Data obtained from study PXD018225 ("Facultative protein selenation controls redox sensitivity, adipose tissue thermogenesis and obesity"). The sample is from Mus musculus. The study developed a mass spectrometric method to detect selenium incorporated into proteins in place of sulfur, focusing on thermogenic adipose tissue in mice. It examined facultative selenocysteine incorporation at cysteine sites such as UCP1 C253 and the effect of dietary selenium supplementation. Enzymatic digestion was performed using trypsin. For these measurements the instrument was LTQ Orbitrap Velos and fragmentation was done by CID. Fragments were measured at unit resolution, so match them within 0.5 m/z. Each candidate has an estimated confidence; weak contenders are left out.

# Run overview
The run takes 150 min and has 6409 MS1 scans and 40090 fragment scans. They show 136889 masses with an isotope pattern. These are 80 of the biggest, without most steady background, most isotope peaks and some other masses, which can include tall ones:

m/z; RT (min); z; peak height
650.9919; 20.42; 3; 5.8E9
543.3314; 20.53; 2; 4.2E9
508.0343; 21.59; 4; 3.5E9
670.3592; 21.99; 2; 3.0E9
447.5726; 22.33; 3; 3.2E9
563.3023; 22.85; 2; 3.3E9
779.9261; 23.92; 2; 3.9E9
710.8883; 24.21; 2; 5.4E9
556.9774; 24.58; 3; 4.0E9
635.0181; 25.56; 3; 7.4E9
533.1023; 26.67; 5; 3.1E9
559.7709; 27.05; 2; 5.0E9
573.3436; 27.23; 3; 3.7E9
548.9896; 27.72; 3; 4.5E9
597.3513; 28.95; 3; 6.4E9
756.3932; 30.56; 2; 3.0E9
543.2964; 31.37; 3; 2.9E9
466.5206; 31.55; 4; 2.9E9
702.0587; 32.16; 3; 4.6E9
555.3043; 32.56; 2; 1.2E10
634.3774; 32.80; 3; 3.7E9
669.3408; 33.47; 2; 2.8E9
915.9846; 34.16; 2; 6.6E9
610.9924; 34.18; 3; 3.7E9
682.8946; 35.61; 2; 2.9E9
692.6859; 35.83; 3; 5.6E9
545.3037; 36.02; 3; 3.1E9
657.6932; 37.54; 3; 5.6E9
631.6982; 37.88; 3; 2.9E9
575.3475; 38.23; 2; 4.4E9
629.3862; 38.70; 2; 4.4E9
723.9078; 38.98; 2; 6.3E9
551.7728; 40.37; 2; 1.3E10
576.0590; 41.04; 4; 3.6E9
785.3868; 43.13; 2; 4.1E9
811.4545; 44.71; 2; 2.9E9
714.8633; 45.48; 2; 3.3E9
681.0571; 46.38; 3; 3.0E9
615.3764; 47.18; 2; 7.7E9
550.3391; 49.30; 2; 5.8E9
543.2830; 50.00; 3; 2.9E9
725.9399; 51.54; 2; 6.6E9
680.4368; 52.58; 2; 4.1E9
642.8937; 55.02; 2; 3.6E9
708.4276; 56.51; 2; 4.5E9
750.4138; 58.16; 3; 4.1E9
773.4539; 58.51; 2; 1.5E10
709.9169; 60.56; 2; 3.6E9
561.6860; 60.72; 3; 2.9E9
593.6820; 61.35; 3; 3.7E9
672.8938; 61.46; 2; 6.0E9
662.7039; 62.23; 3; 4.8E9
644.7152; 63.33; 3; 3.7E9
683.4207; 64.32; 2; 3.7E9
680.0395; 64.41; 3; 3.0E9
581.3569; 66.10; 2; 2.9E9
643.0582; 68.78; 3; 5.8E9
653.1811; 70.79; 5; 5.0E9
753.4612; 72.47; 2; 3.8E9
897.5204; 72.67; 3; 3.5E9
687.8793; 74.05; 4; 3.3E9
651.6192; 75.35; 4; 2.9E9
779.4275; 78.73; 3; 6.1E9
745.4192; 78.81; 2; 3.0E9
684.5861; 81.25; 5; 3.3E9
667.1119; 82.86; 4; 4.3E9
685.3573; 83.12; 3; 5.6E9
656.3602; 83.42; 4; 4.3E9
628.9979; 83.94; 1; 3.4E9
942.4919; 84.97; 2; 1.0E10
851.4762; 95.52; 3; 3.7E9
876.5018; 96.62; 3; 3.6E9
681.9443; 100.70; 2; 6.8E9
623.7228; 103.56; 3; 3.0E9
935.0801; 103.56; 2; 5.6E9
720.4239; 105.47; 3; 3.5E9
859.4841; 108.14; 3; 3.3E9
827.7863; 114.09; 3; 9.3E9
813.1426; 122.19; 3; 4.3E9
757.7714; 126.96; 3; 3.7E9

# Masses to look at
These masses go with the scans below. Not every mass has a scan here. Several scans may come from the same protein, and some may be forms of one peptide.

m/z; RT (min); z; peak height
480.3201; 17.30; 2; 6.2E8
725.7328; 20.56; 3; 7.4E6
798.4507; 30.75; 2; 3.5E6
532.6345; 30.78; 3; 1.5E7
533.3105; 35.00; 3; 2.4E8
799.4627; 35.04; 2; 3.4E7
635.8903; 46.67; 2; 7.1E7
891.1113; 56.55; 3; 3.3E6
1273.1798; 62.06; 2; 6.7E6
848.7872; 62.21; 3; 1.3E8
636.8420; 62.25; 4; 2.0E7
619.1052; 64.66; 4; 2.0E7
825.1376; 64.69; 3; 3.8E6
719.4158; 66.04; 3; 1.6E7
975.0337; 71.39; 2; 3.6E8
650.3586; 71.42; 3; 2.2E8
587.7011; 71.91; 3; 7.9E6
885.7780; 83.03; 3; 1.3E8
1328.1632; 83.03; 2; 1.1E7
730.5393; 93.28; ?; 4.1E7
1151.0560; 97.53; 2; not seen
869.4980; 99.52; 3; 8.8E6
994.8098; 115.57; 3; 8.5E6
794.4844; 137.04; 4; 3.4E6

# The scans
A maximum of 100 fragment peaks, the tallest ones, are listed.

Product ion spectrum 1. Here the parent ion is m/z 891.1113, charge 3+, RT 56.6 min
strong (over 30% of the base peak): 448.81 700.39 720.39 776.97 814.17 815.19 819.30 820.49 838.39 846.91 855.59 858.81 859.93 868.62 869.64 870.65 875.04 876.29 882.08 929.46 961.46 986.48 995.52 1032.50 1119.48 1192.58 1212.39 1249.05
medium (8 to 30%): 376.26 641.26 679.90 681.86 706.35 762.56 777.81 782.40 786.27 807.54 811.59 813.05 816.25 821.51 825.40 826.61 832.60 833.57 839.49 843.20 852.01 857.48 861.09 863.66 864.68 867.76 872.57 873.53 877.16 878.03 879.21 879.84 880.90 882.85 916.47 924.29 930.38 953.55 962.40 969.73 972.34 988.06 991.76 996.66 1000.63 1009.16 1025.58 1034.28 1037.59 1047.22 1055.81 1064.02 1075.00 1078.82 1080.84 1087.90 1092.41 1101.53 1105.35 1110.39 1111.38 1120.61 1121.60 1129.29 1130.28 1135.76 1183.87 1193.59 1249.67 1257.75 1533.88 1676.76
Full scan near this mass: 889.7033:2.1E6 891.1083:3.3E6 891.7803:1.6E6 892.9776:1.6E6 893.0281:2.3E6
Peak identities:
* 448.81 = b6^2+
* 700.39 = y6
* 720.39 = b10^2+
* 776.97 = b11^2+
* 820.49 = b12^2+
* 846.91 = b13-H2O^2+
* 929.46 = b14^2+
* 961.46 = y8
* 962.40 = y8 13C
* 986.48 = b15^2+
* 995.52 = b7
* 996.66 = b7 13C
* 1009.16 = y17^2+
* 1032.50 = y9
* 1092.41 = b17^2+
* 1119.48 = y10
* 1120.61 = y10 13C
* 1192.58 = b19^2+
* 1249.05 = b20^2+
* 1676.76 = y14
Match: (tmt)-SHSNQLVTDC(nem)ISAM(ox)NPDTVLR - confident
Protein: 3'(2'),5'-bisphosphate nucleotidase 1 (Bpnt1, Q9Z0S1)

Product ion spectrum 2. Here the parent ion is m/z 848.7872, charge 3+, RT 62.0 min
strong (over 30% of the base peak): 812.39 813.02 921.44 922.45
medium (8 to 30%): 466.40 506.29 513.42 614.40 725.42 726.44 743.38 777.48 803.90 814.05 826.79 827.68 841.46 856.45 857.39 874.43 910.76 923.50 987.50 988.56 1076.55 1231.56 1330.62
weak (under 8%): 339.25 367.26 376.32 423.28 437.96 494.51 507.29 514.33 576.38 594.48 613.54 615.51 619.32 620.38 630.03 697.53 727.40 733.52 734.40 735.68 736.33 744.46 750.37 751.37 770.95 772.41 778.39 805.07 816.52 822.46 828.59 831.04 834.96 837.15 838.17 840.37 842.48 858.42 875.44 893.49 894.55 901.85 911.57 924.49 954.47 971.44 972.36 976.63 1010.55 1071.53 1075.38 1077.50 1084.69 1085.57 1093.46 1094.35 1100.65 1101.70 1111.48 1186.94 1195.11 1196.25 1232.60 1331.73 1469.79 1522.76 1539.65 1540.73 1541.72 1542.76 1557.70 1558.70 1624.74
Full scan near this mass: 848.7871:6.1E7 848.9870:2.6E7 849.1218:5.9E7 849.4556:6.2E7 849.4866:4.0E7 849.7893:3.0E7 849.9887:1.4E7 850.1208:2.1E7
Peak identities:
* 376.32 = y1
* 513.42 = y2
* 514.33 = y2 13C
* 614.40 = y3
* 615.51 = y3 13C
* 630.03 = y9^2+
* 725.42 = b4 or y4-H2O
* 743.38 = y4
* 744.46 = y4 13C
* 803.90 = y13-NH3^2+ or y13-H2O^2+
* 812.39 = y13^2+
* 822.46 = b5
* 856.45 = y5-H2O
* 874.43 = y5
* 875.44 = y5 13C
* 910.76 = y15^2+
* 921.44 = b6
* 922.45 = b6 13C
* 987.50 = y6
* 988.56 = y6 13C
* 1100.65 = y7
* 1101.70 = y7 13C
* 1469.79 = y11
* 1557.70 = b13
Match: (tmt)-YNSMPVPGPNGTILMETHK(tmt) - confident
Protein: High affinity copper uptake protein 1 (Slc31a1, Q8K211)

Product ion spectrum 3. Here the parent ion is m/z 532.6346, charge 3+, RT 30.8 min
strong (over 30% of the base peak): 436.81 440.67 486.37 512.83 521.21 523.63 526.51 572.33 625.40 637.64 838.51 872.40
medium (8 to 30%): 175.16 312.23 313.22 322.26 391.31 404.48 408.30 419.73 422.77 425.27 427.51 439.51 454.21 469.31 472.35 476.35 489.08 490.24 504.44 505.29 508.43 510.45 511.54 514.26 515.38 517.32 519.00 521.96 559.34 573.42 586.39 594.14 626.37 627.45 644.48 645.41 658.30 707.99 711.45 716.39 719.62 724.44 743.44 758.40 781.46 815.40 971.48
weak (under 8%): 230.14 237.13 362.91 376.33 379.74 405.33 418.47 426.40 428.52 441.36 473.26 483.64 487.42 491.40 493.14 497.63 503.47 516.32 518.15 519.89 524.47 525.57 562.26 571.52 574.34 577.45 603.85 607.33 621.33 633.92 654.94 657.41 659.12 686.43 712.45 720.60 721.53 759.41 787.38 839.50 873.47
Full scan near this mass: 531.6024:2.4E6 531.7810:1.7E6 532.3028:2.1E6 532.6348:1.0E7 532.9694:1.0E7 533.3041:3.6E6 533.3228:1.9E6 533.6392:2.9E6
Peak identities:
* 175.16 = y1
* 312.23 = y2
* 313.22 = y5^2+
* 362.91 = y6^2+
* 376.33 = a2
* 391.31 = y7^2+
* 408.30 = b6^2+ or y3-NH3
* 419.73 = y8^2+
* 425.27 = y3
* 426.40 = y3 13C
* 436.81 = b7^2+
* 486.37 = b8^2+
* 512.83 = y9^2+
* 572.33 = b4
* 573.42 = b4 13C
* 586.39 = b10^2+
* 607.33 = y5-H2O
* 625.40 = y5
* 626.37 = y5 13C
* 711.45 = b12^2+
* 724.44 = y6
* 758.40 = b5
* 759.41 = b5 13C
* 781.46 = y7
* 815.40 = b6
* 838.51 = y8
* 839.50 = y8 13C
* 872.40 = b7
* 873.47 = b7 13C
* 971.48 = b8
Match: (tmt)-SSPAWGGVVTLHR - confident
Protein: Alanyl-tRNA editing protein Aarsd1 (Aarsd1, Q3THG9)

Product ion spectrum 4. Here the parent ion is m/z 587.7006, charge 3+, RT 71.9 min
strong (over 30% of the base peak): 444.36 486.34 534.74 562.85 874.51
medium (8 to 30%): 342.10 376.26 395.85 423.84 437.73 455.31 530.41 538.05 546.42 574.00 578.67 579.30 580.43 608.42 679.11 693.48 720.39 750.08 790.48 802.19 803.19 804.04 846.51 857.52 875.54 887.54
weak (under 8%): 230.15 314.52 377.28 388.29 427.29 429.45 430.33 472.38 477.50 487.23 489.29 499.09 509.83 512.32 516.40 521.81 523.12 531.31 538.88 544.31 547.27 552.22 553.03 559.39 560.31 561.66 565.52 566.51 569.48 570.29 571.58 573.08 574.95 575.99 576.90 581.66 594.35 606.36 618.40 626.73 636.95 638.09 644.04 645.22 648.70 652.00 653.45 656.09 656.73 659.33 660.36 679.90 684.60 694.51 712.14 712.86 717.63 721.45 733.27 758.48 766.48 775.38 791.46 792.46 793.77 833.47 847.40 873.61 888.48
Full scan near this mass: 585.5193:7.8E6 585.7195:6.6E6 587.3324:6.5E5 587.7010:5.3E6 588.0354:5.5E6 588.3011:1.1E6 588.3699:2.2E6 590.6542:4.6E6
Peak identities:
* 376.26 = y1
* 377.28 = y1 13C
* 395.85 = y5^2+
* 437.73 = b5^2+
* 444.36 = y6^2+
* 486.34 = b6^2+
* 489.29 = y2
* 534.74 = b7^2+
* 546.42 = y3
* 547.27 = y3 13C
* 608.42 = b8^2+
* 693.48 = y4
* 694.51 = y4 13C
* 775.38 = b4
* 790.48 = y5
* 791.46 = y5 13C
* 857.52 = b5-NH3
* 874.51 = b5
* 875.54 = b5 13C
* 887.54 = y6
* 888.48 = y6 13C
Match: (tmt)-IREFVPPFGIK(tmt) - confident
Protein: CMP-N-acetylneuraminate-beta-1,4-galactoside alpha-2,3-sialyltransferase (St3gal3, P97325)

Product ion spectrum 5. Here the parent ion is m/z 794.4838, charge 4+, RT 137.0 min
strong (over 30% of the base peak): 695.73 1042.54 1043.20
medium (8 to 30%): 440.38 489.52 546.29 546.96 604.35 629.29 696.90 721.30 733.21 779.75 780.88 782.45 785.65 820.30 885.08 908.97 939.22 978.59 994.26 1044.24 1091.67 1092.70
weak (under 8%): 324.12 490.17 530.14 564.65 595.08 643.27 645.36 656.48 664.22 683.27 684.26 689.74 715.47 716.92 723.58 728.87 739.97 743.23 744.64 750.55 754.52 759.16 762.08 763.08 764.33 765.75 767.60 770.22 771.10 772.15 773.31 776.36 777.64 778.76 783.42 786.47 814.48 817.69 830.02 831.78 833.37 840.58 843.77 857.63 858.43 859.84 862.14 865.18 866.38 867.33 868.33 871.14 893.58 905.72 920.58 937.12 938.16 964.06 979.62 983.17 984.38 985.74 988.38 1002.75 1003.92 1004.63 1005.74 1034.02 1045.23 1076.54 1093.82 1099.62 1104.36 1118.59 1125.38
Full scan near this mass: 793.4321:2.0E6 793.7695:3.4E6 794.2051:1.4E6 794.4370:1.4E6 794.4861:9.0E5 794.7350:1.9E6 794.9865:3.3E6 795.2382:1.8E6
Peak identities: none made
Match: no confident match

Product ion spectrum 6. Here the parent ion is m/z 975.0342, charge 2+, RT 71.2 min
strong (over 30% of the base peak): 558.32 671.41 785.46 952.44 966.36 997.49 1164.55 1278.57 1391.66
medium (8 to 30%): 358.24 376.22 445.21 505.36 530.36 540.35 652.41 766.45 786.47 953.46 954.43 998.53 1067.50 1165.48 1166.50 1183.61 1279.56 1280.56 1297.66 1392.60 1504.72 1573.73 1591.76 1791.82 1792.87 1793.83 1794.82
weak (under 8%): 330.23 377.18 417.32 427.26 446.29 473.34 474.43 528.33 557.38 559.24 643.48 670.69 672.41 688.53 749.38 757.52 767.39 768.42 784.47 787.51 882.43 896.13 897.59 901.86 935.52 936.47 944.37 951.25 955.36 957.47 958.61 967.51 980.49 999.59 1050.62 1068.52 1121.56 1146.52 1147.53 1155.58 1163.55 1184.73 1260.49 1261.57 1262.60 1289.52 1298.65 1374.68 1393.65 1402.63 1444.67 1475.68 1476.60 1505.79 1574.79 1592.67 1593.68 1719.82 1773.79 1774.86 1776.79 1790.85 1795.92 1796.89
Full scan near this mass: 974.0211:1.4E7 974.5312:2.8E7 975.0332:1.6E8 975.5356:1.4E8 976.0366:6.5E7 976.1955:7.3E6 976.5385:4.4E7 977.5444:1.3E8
Peak identities:
* 330.23 = a1
* 358.24 = b1 or y1-H2O
* 376.22 = y1
* 377.18 = y1 13C
* 417.32 = a2
* 427.26 = b2-H2O
* 445.21 = b2
* 446.29 = b2 13C
* 505.36 = y2
* 530.36 = a3
* 540.35 = b3-H2O
* 558.32 = b3
* 559.24 = b3 13C
* 643.48 = a4
* 652.41 = y3
* 671.41 = b4
* 672.41 = b4 13C
* 749.38 = y4-NH3
* 757.52 = a5
* 766.45 = y4
* 785.46 = b5
* 786.47 = b5 13C
* 882.43 = b6
* 935.52 = y5-NH3
* 952.44 = y5
* 953.46 = y5 13C
* 966.36 = precursor-H2O^2+
* 980.49 = b7-NH3
* 997.49 = b7
* 998.53 = b7 13C
* 1067.50 = y6
* 1068.52 = y6 13C
* 1146.52 = y7-H2O
* 1164.55 = y7
* 1165.48 = y7 13C
* 1183.61 = b8
* 1184.73 = b8 13C
* 1260.49 = y8-H2O
* 1261.57 = y8-NH3
* 1262.60 = y8-NH3 13C
* 1278.57 = y8
* 1279.56 = y8 13C
* 1297.66 = b9
* 1298.65 = b9 13C
* 1374.68 = y9-NH3
* 1391.66 = y9
* 1392.60 = y9 13C
* 1444.67 = b10
* 1504.72 = y10
* 1505.79 = y10 13C
* 1573.73 = b11
* 1591.76 = y11
* 1592.67 = y11 13C
Match: (tmt)-QSIINPDWNFEK(tmt) - confident
Protein: Vesicle-fusing ATPase (Nsf, P46460)

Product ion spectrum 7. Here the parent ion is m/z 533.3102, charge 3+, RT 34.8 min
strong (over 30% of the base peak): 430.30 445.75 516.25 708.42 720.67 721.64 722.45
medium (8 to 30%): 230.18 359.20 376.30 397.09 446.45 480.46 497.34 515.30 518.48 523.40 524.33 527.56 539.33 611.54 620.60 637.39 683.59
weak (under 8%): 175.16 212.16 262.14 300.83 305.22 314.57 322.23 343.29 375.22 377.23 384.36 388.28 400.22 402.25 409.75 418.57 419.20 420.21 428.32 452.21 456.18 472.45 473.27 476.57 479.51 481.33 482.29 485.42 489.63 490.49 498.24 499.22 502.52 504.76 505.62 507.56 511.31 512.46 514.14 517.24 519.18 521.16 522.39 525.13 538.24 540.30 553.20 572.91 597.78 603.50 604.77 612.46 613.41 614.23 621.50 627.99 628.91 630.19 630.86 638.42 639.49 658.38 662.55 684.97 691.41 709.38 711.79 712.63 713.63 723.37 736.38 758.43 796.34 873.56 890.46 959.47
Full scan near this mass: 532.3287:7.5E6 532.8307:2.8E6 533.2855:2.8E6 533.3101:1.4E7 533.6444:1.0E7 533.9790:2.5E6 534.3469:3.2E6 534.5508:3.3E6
Peak identities:
* 343.29 = b1
* 359.20 = y1-NH3
* 376.30 = y1
* 377.23 = y1 13C
* 445.75 = b5^2+
* 523.40 = y2
* 527.56 = precursor-H2O^3+
* 637.39 = y3
* 638.42 = y3 13C
* 708.42 = y4
* 709.38 = y4 13C
* 890.46 = b5
Match: (tmt)-IREFDANFK(tmt) - confident
Protein: Large ribosomal subunit protein mL45 (Mrpl45, Q9D0Q7)

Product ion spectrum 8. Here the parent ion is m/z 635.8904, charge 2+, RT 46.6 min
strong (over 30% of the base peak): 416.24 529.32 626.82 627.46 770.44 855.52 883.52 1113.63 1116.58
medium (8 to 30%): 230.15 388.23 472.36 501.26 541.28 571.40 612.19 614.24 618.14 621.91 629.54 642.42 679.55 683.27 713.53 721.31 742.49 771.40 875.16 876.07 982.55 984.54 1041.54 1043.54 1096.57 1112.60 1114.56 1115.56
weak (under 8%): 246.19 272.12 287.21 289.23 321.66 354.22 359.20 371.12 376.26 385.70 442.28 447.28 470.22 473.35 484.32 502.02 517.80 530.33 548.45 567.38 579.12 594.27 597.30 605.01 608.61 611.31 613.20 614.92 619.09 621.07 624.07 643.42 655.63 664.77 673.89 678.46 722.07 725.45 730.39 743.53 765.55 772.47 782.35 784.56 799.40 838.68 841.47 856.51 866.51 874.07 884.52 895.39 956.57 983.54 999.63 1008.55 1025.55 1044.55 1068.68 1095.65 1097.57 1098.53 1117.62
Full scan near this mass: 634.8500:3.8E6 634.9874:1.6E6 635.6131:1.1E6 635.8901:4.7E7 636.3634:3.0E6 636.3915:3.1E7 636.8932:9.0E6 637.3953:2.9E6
Peak identities:
* 272.12 = y2-NH3
* 287.21 = b1
* 289.23 = y2
* 388.23 = y3 or a2
* 416.24 = b2
* 501.26 = y4 or a3
* 529.32 = b3
* 530.33 = b3 13C
* 626.82 = precursor-H2O^2+
* 642.42 = b4
* 643.42 = b4 13C
* 725.45 = y6-NH3
* 742.49 = y6
* 743.53 = y6 13C
* 770.44 = b5
* 771.40 = b5 13C
* 855.52 = y7
* 856.51 = y7 13C
* 866.51 = b6-NH3
* 883.52 = b6
* 884.52 = b6 13C
* 982.55 = b7
* 983.54 = b7 13C
* 984.54 = y8
* 1068.68 = a8
* 1096.57 = b8
* 1097.57 = b8 13C
Match: (tmt)-GEILQIVNR - confident
Protein: Protein PALS2 (Pals2, Q9JLB0)

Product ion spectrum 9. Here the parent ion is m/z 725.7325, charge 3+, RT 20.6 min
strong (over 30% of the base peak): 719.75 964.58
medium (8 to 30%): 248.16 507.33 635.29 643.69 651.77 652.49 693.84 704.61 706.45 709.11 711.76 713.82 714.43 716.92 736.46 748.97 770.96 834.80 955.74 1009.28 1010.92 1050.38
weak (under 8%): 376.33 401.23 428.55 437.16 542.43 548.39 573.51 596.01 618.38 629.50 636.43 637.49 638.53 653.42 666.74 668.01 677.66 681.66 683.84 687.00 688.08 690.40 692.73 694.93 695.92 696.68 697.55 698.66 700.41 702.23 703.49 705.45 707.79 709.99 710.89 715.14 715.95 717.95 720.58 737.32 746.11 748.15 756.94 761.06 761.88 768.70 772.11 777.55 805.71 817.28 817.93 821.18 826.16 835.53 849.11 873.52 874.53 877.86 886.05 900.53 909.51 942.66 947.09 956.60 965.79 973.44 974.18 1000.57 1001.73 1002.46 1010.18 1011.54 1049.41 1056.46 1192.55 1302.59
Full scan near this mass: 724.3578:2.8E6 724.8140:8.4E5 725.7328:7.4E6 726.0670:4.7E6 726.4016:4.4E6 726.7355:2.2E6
Peak identities:
* 376.33 = y1
* 507.33 = y2
* 635.29 = y3
* 636.43 = y3 13C
* 651.77 = b10^2+
* 693.84 = y10-H2O^2+
* 711.76 = b11-H2O^2+ or b11-NH3^2+
* 719.75 = precursor-H2O^3+
* 736.46 = y4
* 737.32 = y4 13C
* 770.96 = b12^2+
* 834.80 = b13^2+
* 873.52 = y5
* 874.53 = y5 13C
* 955.74 = b7
* 956.60 = b7 13C
* 1002.46 = y6
* 1302.59 = b10
Match: (tmt)-NSAIRPSAFEHTQMK(tmt) - confident
Protein: B-cell receptor-associated protein 29 (Bcap29, Q61334)

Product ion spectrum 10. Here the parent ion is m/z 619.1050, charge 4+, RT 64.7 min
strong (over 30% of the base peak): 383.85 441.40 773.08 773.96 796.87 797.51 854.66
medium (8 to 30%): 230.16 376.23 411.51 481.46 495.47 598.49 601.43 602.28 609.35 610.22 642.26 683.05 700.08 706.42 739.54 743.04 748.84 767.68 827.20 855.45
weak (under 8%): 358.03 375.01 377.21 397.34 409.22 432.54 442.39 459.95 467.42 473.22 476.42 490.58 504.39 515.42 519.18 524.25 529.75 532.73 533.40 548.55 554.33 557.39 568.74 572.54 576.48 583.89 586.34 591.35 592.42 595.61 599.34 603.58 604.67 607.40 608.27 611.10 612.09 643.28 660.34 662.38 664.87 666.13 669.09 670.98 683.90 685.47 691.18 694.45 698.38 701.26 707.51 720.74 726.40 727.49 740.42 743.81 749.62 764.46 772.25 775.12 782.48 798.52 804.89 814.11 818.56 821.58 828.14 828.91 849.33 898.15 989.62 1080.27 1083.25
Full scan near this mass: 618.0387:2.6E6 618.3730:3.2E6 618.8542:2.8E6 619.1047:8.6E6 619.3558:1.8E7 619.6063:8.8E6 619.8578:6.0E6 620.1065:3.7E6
Peak identities:
* 376.23 = y1
* 383.85 = y4^2+
* 411.51 = b3^2+
* 441.40 = y5^2+
* 495.47 = b5^2+
* 609.35 = b7^2+
* 683.05 = b8^2+
* 700.08 = y14^3+ or b14^3+
* 739.54 = b9^2+
* 743.04 = y10^2+
* 796.87 = b10^2+
* 821.58 = b3
* 827.20 = y12^2+
* 854.66 = b11^2+
* 989.62 = b5
Match: (tmt)-FSK(tmt)PAPMFLDDSFRK(tmt) - confident
Protein: CMP-N-acetylneuraminate-beta-1,4-galactoside alpha-2,3-sialyltransferase (St3gal3, P97325)

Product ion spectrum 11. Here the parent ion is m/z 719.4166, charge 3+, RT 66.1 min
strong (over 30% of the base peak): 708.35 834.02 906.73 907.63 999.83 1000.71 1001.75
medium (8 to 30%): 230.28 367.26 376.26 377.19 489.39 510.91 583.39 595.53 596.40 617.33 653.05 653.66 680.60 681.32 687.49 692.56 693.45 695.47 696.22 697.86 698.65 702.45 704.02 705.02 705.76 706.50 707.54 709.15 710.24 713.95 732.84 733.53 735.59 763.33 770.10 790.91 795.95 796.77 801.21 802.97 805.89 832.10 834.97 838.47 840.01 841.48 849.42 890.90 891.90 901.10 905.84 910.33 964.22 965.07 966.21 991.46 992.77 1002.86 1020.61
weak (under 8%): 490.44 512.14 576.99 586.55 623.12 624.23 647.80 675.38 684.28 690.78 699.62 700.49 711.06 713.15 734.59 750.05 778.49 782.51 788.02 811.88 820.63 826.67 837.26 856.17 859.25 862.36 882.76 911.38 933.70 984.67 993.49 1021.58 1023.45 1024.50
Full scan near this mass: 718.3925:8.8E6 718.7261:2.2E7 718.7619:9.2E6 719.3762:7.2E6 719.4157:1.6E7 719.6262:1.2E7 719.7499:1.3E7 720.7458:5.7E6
Peak identities:
* 376.26 = y1
* 647.80 = b10^2+
* 733.53 = y2
* 734.59 = y2 13C
* 763.33 = b5
* 890.90 = b12^2+
* 906.73 = y12^2+
* 910.33 = b6
* 911.38 = b6 13C
* 933.70 = y4
* 1020.61 = y5
* 1021.58 = y5 13C
* 1023.45 = b7
Match: (tmt)-DMTDAFILSAEK(tmt)K(tmt) - confident
Protein: Cytochrome P450 1B1 (Cyp1b1, Q64429)

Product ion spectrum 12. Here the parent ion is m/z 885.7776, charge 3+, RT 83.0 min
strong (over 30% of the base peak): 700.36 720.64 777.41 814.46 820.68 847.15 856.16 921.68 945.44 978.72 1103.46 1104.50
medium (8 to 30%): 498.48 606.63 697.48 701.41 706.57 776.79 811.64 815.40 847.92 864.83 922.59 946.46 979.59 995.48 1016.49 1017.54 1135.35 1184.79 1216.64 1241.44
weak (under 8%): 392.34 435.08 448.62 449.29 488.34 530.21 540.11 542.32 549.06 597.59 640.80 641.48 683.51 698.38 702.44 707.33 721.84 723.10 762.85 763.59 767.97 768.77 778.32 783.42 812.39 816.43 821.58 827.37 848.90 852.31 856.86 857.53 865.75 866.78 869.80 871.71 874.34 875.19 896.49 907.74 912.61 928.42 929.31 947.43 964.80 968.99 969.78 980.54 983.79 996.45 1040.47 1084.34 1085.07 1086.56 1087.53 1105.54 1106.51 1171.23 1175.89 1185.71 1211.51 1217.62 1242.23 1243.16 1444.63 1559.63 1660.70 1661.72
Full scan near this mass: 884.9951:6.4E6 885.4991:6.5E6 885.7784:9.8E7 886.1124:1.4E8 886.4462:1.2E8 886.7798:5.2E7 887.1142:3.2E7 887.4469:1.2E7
Relative to scan 1, this peptide measures about 16.00 Da lighter. The peaks in common include that scan's b7, b10^2+, b11^2+, b12^2+ and y6. Moved by the same mass, divided by the ion's charge: that scan's b14^2+ to 921.68, b15^2+ to 978.72, b19^2+ to 1184.79, b20^2+ to 1241.44, y8 to 945.44.
Peak identities:
* 488.34 = y4
* 498.48 = b7^2+
* 606.63 = b9^2+
* 700.36 = y6
* 701.41 = y6 13C
* 720.64 = b10^2+
* 776.79 = b11^2+
* 783.42 = b5
* 811.64 = b12-H2O^2+
* 814.46 = y7
* 815.40 = y7 13C
* 820.68 = b12^2+
* 847.15 = b13-H2O^2+
* 856.16 = b13^2+
* 896.49 = b6
* 921.68 = b14^2+
* 945.44 = y8
* 946.46 = y8 13C
* 978.72 = b15^2+
* 995.48 = b7
* 996.45 = b7 13C
* 1016.49 = y9
* 1017.54 = y9 13C
* 1103.46 = y10
* 1104.50 = y10 13C
* 1135.35 = b18^2+
* 1184.79 = b19^2+
* 1211.51 = b9
* 1216.64 = y11
* 1217.62 = y11 13C
* 1241.44 = b20^2+
* 1444.63 = y12
* 1559.63 = y13
* 1660.70 = y14
Match: (tmt)-SHSNQLVTDC(nem)ISAMNPDTVLR - confident
Protein: 3'(2'),5'-bisphosphate nucleotidase 1 (Bpnt1, Q9Z0S1)

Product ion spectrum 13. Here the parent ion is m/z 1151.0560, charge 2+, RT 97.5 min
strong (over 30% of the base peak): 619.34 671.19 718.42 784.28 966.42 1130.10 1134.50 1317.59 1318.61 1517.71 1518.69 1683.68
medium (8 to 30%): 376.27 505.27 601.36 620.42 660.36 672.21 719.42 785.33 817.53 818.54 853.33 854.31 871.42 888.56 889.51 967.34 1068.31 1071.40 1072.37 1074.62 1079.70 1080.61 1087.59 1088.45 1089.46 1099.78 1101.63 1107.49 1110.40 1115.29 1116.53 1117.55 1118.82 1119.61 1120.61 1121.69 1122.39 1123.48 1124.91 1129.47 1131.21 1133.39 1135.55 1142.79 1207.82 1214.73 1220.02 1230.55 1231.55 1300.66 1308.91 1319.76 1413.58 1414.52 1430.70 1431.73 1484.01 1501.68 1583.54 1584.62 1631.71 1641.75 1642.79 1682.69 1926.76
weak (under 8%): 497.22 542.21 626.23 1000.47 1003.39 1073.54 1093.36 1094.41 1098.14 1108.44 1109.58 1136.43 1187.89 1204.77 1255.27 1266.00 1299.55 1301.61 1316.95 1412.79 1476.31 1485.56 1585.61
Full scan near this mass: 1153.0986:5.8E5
Peak identities:
* 376.27 = y1
* 505.27 = y2
* 542.21 = b4
* 601.36 = y3-H2O
* 619.34 = y3
* 620.42 = y3 13C
* 671.19 = b5
* 672.21 = b5 13C
* 718.42 = y4
* 719.42 = y4 13C
* 784.28 = b6
* 785.33 = b6 13C
* 817.53 = y5
* 853.33 = b7-H2O
* 888.56 = y6
* 966.42 = b8-H2O
* 967.34 = b8-H2O 13C
* 1071.40 = b9
* 1116.53 = y7
* 1230.55 = y8
* 1299.55 = y9-H2O
* 1317.59 = y9
* 1412.79 = y10-H2O
* 1413.58 = b11
* 1430.70 = y10
* 1517.71 = y11
* 1518.69 = y11 13C
* 1583.54 = b13
* 1682.69 = b14
Match: C(nem)PTDELSLSNC(nem)AVVNEK(tmt) - confident
Protein: Vesicle-fusing ATPase (Nsf, P46460)

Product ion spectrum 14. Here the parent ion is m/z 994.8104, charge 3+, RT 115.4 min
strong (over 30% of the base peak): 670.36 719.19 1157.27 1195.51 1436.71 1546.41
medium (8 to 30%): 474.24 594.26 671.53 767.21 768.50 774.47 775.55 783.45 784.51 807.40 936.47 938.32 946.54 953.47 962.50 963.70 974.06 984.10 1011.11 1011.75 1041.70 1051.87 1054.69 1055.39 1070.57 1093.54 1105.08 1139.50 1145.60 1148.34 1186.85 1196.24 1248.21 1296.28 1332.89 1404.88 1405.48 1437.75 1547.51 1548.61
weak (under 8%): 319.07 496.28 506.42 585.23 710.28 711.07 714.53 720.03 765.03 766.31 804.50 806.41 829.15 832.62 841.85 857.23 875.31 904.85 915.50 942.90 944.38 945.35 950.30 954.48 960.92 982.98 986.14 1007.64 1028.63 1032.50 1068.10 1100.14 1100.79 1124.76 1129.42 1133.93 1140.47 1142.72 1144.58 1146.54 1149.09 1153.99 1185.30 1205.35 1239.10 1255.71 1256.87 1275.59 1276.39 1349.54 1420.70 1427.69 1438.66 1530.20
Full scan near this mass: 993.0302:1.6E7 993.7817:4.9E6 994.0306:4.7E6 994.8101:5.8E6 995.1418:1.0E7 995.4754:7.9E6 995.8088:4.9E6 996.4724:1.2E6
Peak identities:
* 474.24 = y4
* 594.26 = b4
* 670.36 = y6
* 671.53 = y6 13C
* 719.19 = y13^2+
* 783.45 = y7
* 832.62 = y15^2+
* 875.31 = b7
* 944.38 = b8-H2O
* 945.35 = b8-H2O 13C
* 953.47 = y17-H2O^2+
* 962.50 = y17^2+ or b8
* 1011.11 = y18^2+
* 1054.69 = y19^2+
* 1139.50 = y10
* 1140.47 = y10 13C
* 1157.27 = b20^2+
* 1195.51 = y22^2+
* 1296.28 = y24^2+
* 1404.88 = b25^2+
* 1405.48 = a12
* 1436.71 = y13
* 1437.75 = y13 13C
* 1546.41 = b13
* 1547.51 = b13 13C
Match: C(nem)YDSPPSSPEMNIPSLNNQLPVDAIR - confident
Protein: Protein PALS2 (Pals2, Q9JLB0)

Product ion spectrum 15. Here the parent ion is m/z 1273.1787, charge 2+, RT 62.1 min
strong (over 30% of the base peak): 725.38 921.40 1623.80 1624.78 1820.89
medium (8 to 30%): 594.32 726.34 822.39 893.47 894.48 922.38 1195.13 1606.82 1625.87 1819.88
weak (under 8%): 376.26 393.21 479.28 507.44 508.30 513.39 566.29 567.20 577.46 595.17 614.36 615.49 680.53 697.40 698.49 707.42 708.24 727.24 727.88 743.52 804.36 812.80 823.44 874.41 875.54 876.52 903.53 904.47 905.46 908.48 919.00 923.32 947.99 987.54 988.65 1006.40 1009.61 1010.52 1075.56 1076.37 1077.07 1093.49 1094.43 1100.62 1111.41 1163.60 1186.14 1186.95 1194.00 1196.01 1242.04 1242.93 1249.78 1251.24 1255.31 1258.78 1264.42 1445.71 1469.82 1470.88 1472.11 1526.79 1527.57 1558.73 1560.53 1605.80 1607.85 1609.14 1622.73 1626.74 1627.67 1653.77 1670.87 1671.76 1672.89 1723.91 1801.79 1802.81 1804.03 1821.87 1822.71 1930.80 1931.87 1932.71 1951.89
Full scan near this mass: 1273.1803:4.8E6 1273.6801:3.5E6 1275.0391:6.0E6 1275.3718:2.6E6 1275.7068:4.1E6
Relative to scan 2, the neutral mass is about 1.00 Da heavier. The peaks in common include scan 2's b6, y1, y2, y3, y4, y5, y6 and y7.
Peak identities:
* 376.26 = y1
* 393.21 = b1
* 479.28 = a2
* 507.44 = b2
* 508.30 = b2 13C
* 513.39 = y2
* 566.29 = a3
* 594.32 = b3
* 614.36 = y3
* 615.49 = y3 13C
* 697.40 = a4
* 707.42 = b4-H2O
* 725.38 = b4
* 726.34 = b4 13C
* 743.52 = y4
* 804.36 = b5-H2O
* 822.39 = b5
* 823.44 = b5 13C
* 874.41 = y5
* 893.47 = a6
* 904.47 = b6-NH3
* 905.46 = b6-NH3 13C
* 921.40 = b6
* 922.38 = b6 13C
* 987.54 = y6
* 988.65 = y6 13C
* 1075.56 = b8
* 1100.62 = y7
* 1258.78 = y9
* 1445.71 = b12
* 1470.88 = y11
* 1558.73 = b13
* 1606.82 = y13-H2O
* 1624.78 = y13
* 1625.87 = y13 13C
* 1671.76 = b14
* 1672.89 = b14 13C
* 1820.89 = y15
* 1821.87 = y15 13C
* 1931.87 = b16
* 1932.71 = b16 13C
* 1951.89 = y16
Match: (tmt)-YNSMPVPGPN(deam)GTILMETHK(tmt) - likely; (tmt)-YNSMPVPGPNGTILMETHK(tmt) via the M+1 peak - unlikely
Either deamidation, or the instrument picked a heavier isotope.
Protein: High affinity copper uptake protein 1 (Slc31a1, Q8K211)

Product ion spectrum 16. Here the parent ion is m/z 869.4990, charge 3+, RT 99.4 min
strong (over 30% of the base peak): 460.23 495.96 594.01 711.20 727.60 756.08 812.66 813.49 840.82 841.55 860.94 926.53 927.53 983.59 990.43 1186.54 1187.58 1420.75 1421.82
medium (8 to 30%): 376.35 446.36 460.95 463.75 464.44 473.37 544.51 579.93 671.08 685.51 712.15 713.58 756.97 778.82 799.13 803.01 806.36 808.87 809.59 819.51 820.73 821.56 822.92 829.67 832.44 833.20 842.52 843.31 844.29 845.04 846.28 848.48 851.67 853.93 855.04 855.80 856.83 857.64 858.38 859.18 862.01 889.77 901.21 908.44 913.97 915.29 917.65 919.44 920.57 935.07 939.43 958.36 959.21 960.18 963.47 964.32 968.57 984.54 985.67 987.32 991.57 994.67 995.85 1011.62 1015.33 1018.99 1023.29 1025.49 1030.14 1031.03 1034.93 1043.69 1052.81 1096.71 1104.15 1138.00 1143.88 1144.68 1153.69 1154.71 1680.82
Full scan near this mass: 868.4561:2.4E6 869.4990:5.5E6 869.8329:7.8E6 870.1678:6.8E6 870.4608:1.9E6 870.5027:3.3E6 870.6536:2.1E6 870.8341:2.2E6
Peak identities:
* 376.35 = y1
* 460.23 = b6^2+
* 463.75 = y6^2+
* 495.96 = b7^2+
* 594.01 = b9^2+
* 671.08 = b11^2+
* 711.20 = y12^2+
* 727.60 = b12^2+
* 756.08 = b13^2+
* 808.87 = y14^2+
* 812.66 = b14^2+
* 840.82 = b15^2+
* 889.77 = b16^2+
* 919.44 = b6
* 920.57 = b6 13C
* 926.53 = y6
* 927.53 = y6 13C
* 983.59 = y7
* 984.54 = y7 13C
* 990.43 = b7
* 991.57 = b7 13C
* 994.67 = b18^2+
* 1023.29 = b19^2+
* 1096.71 = y8
* 1104.15 = y19^2+
* 1153.69 = y9
* 1186.54 = b9
* 1187.58 = b9 13C
* 1420.75 = y12
* 1680.82 = b15
Match: (tmt)-AVGC(nem)PHAPVPGLGLGPPLGWK(tmt) - confident
Protein: Suppressor of tumorigenicity 7 protein-like (St7l, Q8K4P7)

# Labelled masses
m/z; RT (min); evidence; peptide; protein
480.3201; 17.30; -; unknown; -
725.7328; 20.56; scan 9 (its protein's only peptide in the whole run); (tmt)-NSAIRPSAFEHTQMK(tmt); Bcap29 (rests on one peptide)
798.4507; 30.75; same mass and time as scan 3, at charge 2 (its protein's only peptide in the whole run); (tmt)-SSPAWGGVVTLHR; Aarsd1 (rests on one peptide)
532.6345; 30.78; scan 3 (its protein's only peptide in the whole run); (tmt)-SSPAWGGVVTLHR; Aarsd1 (rests on one peptide)
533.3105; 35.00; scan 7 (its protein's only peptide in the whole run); (tmt)-IREFDANFK(tmt); Mrpl45 (rests on one peptide)
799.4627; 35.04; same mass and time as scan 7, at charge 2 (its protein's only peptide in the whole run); (tmt)-IREFDANFK(tmt); Mrpl45 (rests on one peptide)
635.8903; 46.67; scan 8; (tmt)-GEILQIVNR; Pals2
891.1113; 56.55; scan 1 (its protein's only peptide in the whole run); (tmt)-SHSNQLVTDC(nem)ISAM(ox)NPDTVLR; Bpnt1 (rests on one peptide)
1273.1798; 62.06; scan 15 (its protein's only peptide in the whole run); (tmt)-YNSMPVPGPN(deam)GTILMETHK(tmt) (uncertain); Slc31a1 (rests on one peptide)
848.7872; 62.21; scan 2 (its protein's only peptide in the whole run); (tmt)-YNSMPVPGPNGTILMETHK(tmt); Slc31a1 (rests on one peptide)
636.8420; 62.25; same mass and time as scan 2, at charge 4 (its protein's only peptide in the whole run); (tmt)-YNSMPVPGPNGTILMETHK(tmt); Slc31a1 (rests on one peptide)
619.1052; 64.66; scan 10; (tmt)-FSK(tmt)PAPMFLDDSFRK(tmt); St3gal3
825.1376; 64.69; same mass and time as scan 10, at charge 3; (tmt)-FSK(tmt)PAPMFLDDSFRK(tmt); St3gal3
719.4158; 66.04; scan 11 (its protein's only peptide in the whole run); (tmt)-DMTDAFILSAEK(tmt)K(tmt); Cyp1b1 (rests on one peptide)
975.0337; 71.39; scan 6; (tmt)-QSIINPDWNFEK(tmt); Nsf
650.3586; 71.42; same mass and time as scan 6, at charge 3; (tmt)-QSIINPDWNFEK(tmt); Nsf
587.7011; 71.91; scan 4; (tmt)-IREFVPPFGIK(tmt); St3gal3
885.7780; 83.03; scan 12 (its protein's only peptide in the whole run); (tmt)-SHSNQLVTDC(nem)ISAMNPDTVLR; Bpnt1 (rests on one peptide)
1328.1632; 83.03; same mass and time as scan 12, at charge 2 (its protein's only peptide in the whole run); (tmt)-SHSNQLVTDC(nem)ISAMNPDTVLR; Bpnt1 (rests on one peptide)
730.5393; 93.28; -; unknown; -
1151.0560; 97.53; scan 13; C(nem)PTDELSLSNC(nem)AVVNEK(tmt); Nsf
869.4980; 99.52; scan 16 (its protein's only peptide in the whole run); (tmt)-AVGC(nem)PHAPVPGLGLGPPLGWK(tmt); St7l (rests on one peptide)
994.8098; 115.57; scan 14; C(nem)YDSPPSSPEMNIPSLNNQLPVDAIR; Pals2
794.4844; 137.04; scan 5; unknown; -

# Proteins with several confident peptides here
- Scans 4 and 10: 2 peptides of CMP-N-acetylneuraminate-beta-1,4-galactoside alpha-2,3-sialyltransferase (St3gal3, P97325). These scans cover residues 101-115 and 119-129 of its 374 residues.
- Scans 6 and 13: 2 peptides of Vesicle-fusing ATPase (Nsf, P46460). These scans cover residues 11-27 and 206-217 of its 744 residues.
- Scans 8 and 14: 2 peptides of Protein PALS2 (Pals2, Q9JLB0). These scans cover residues 103-128 and 259-267 of its 553 residues.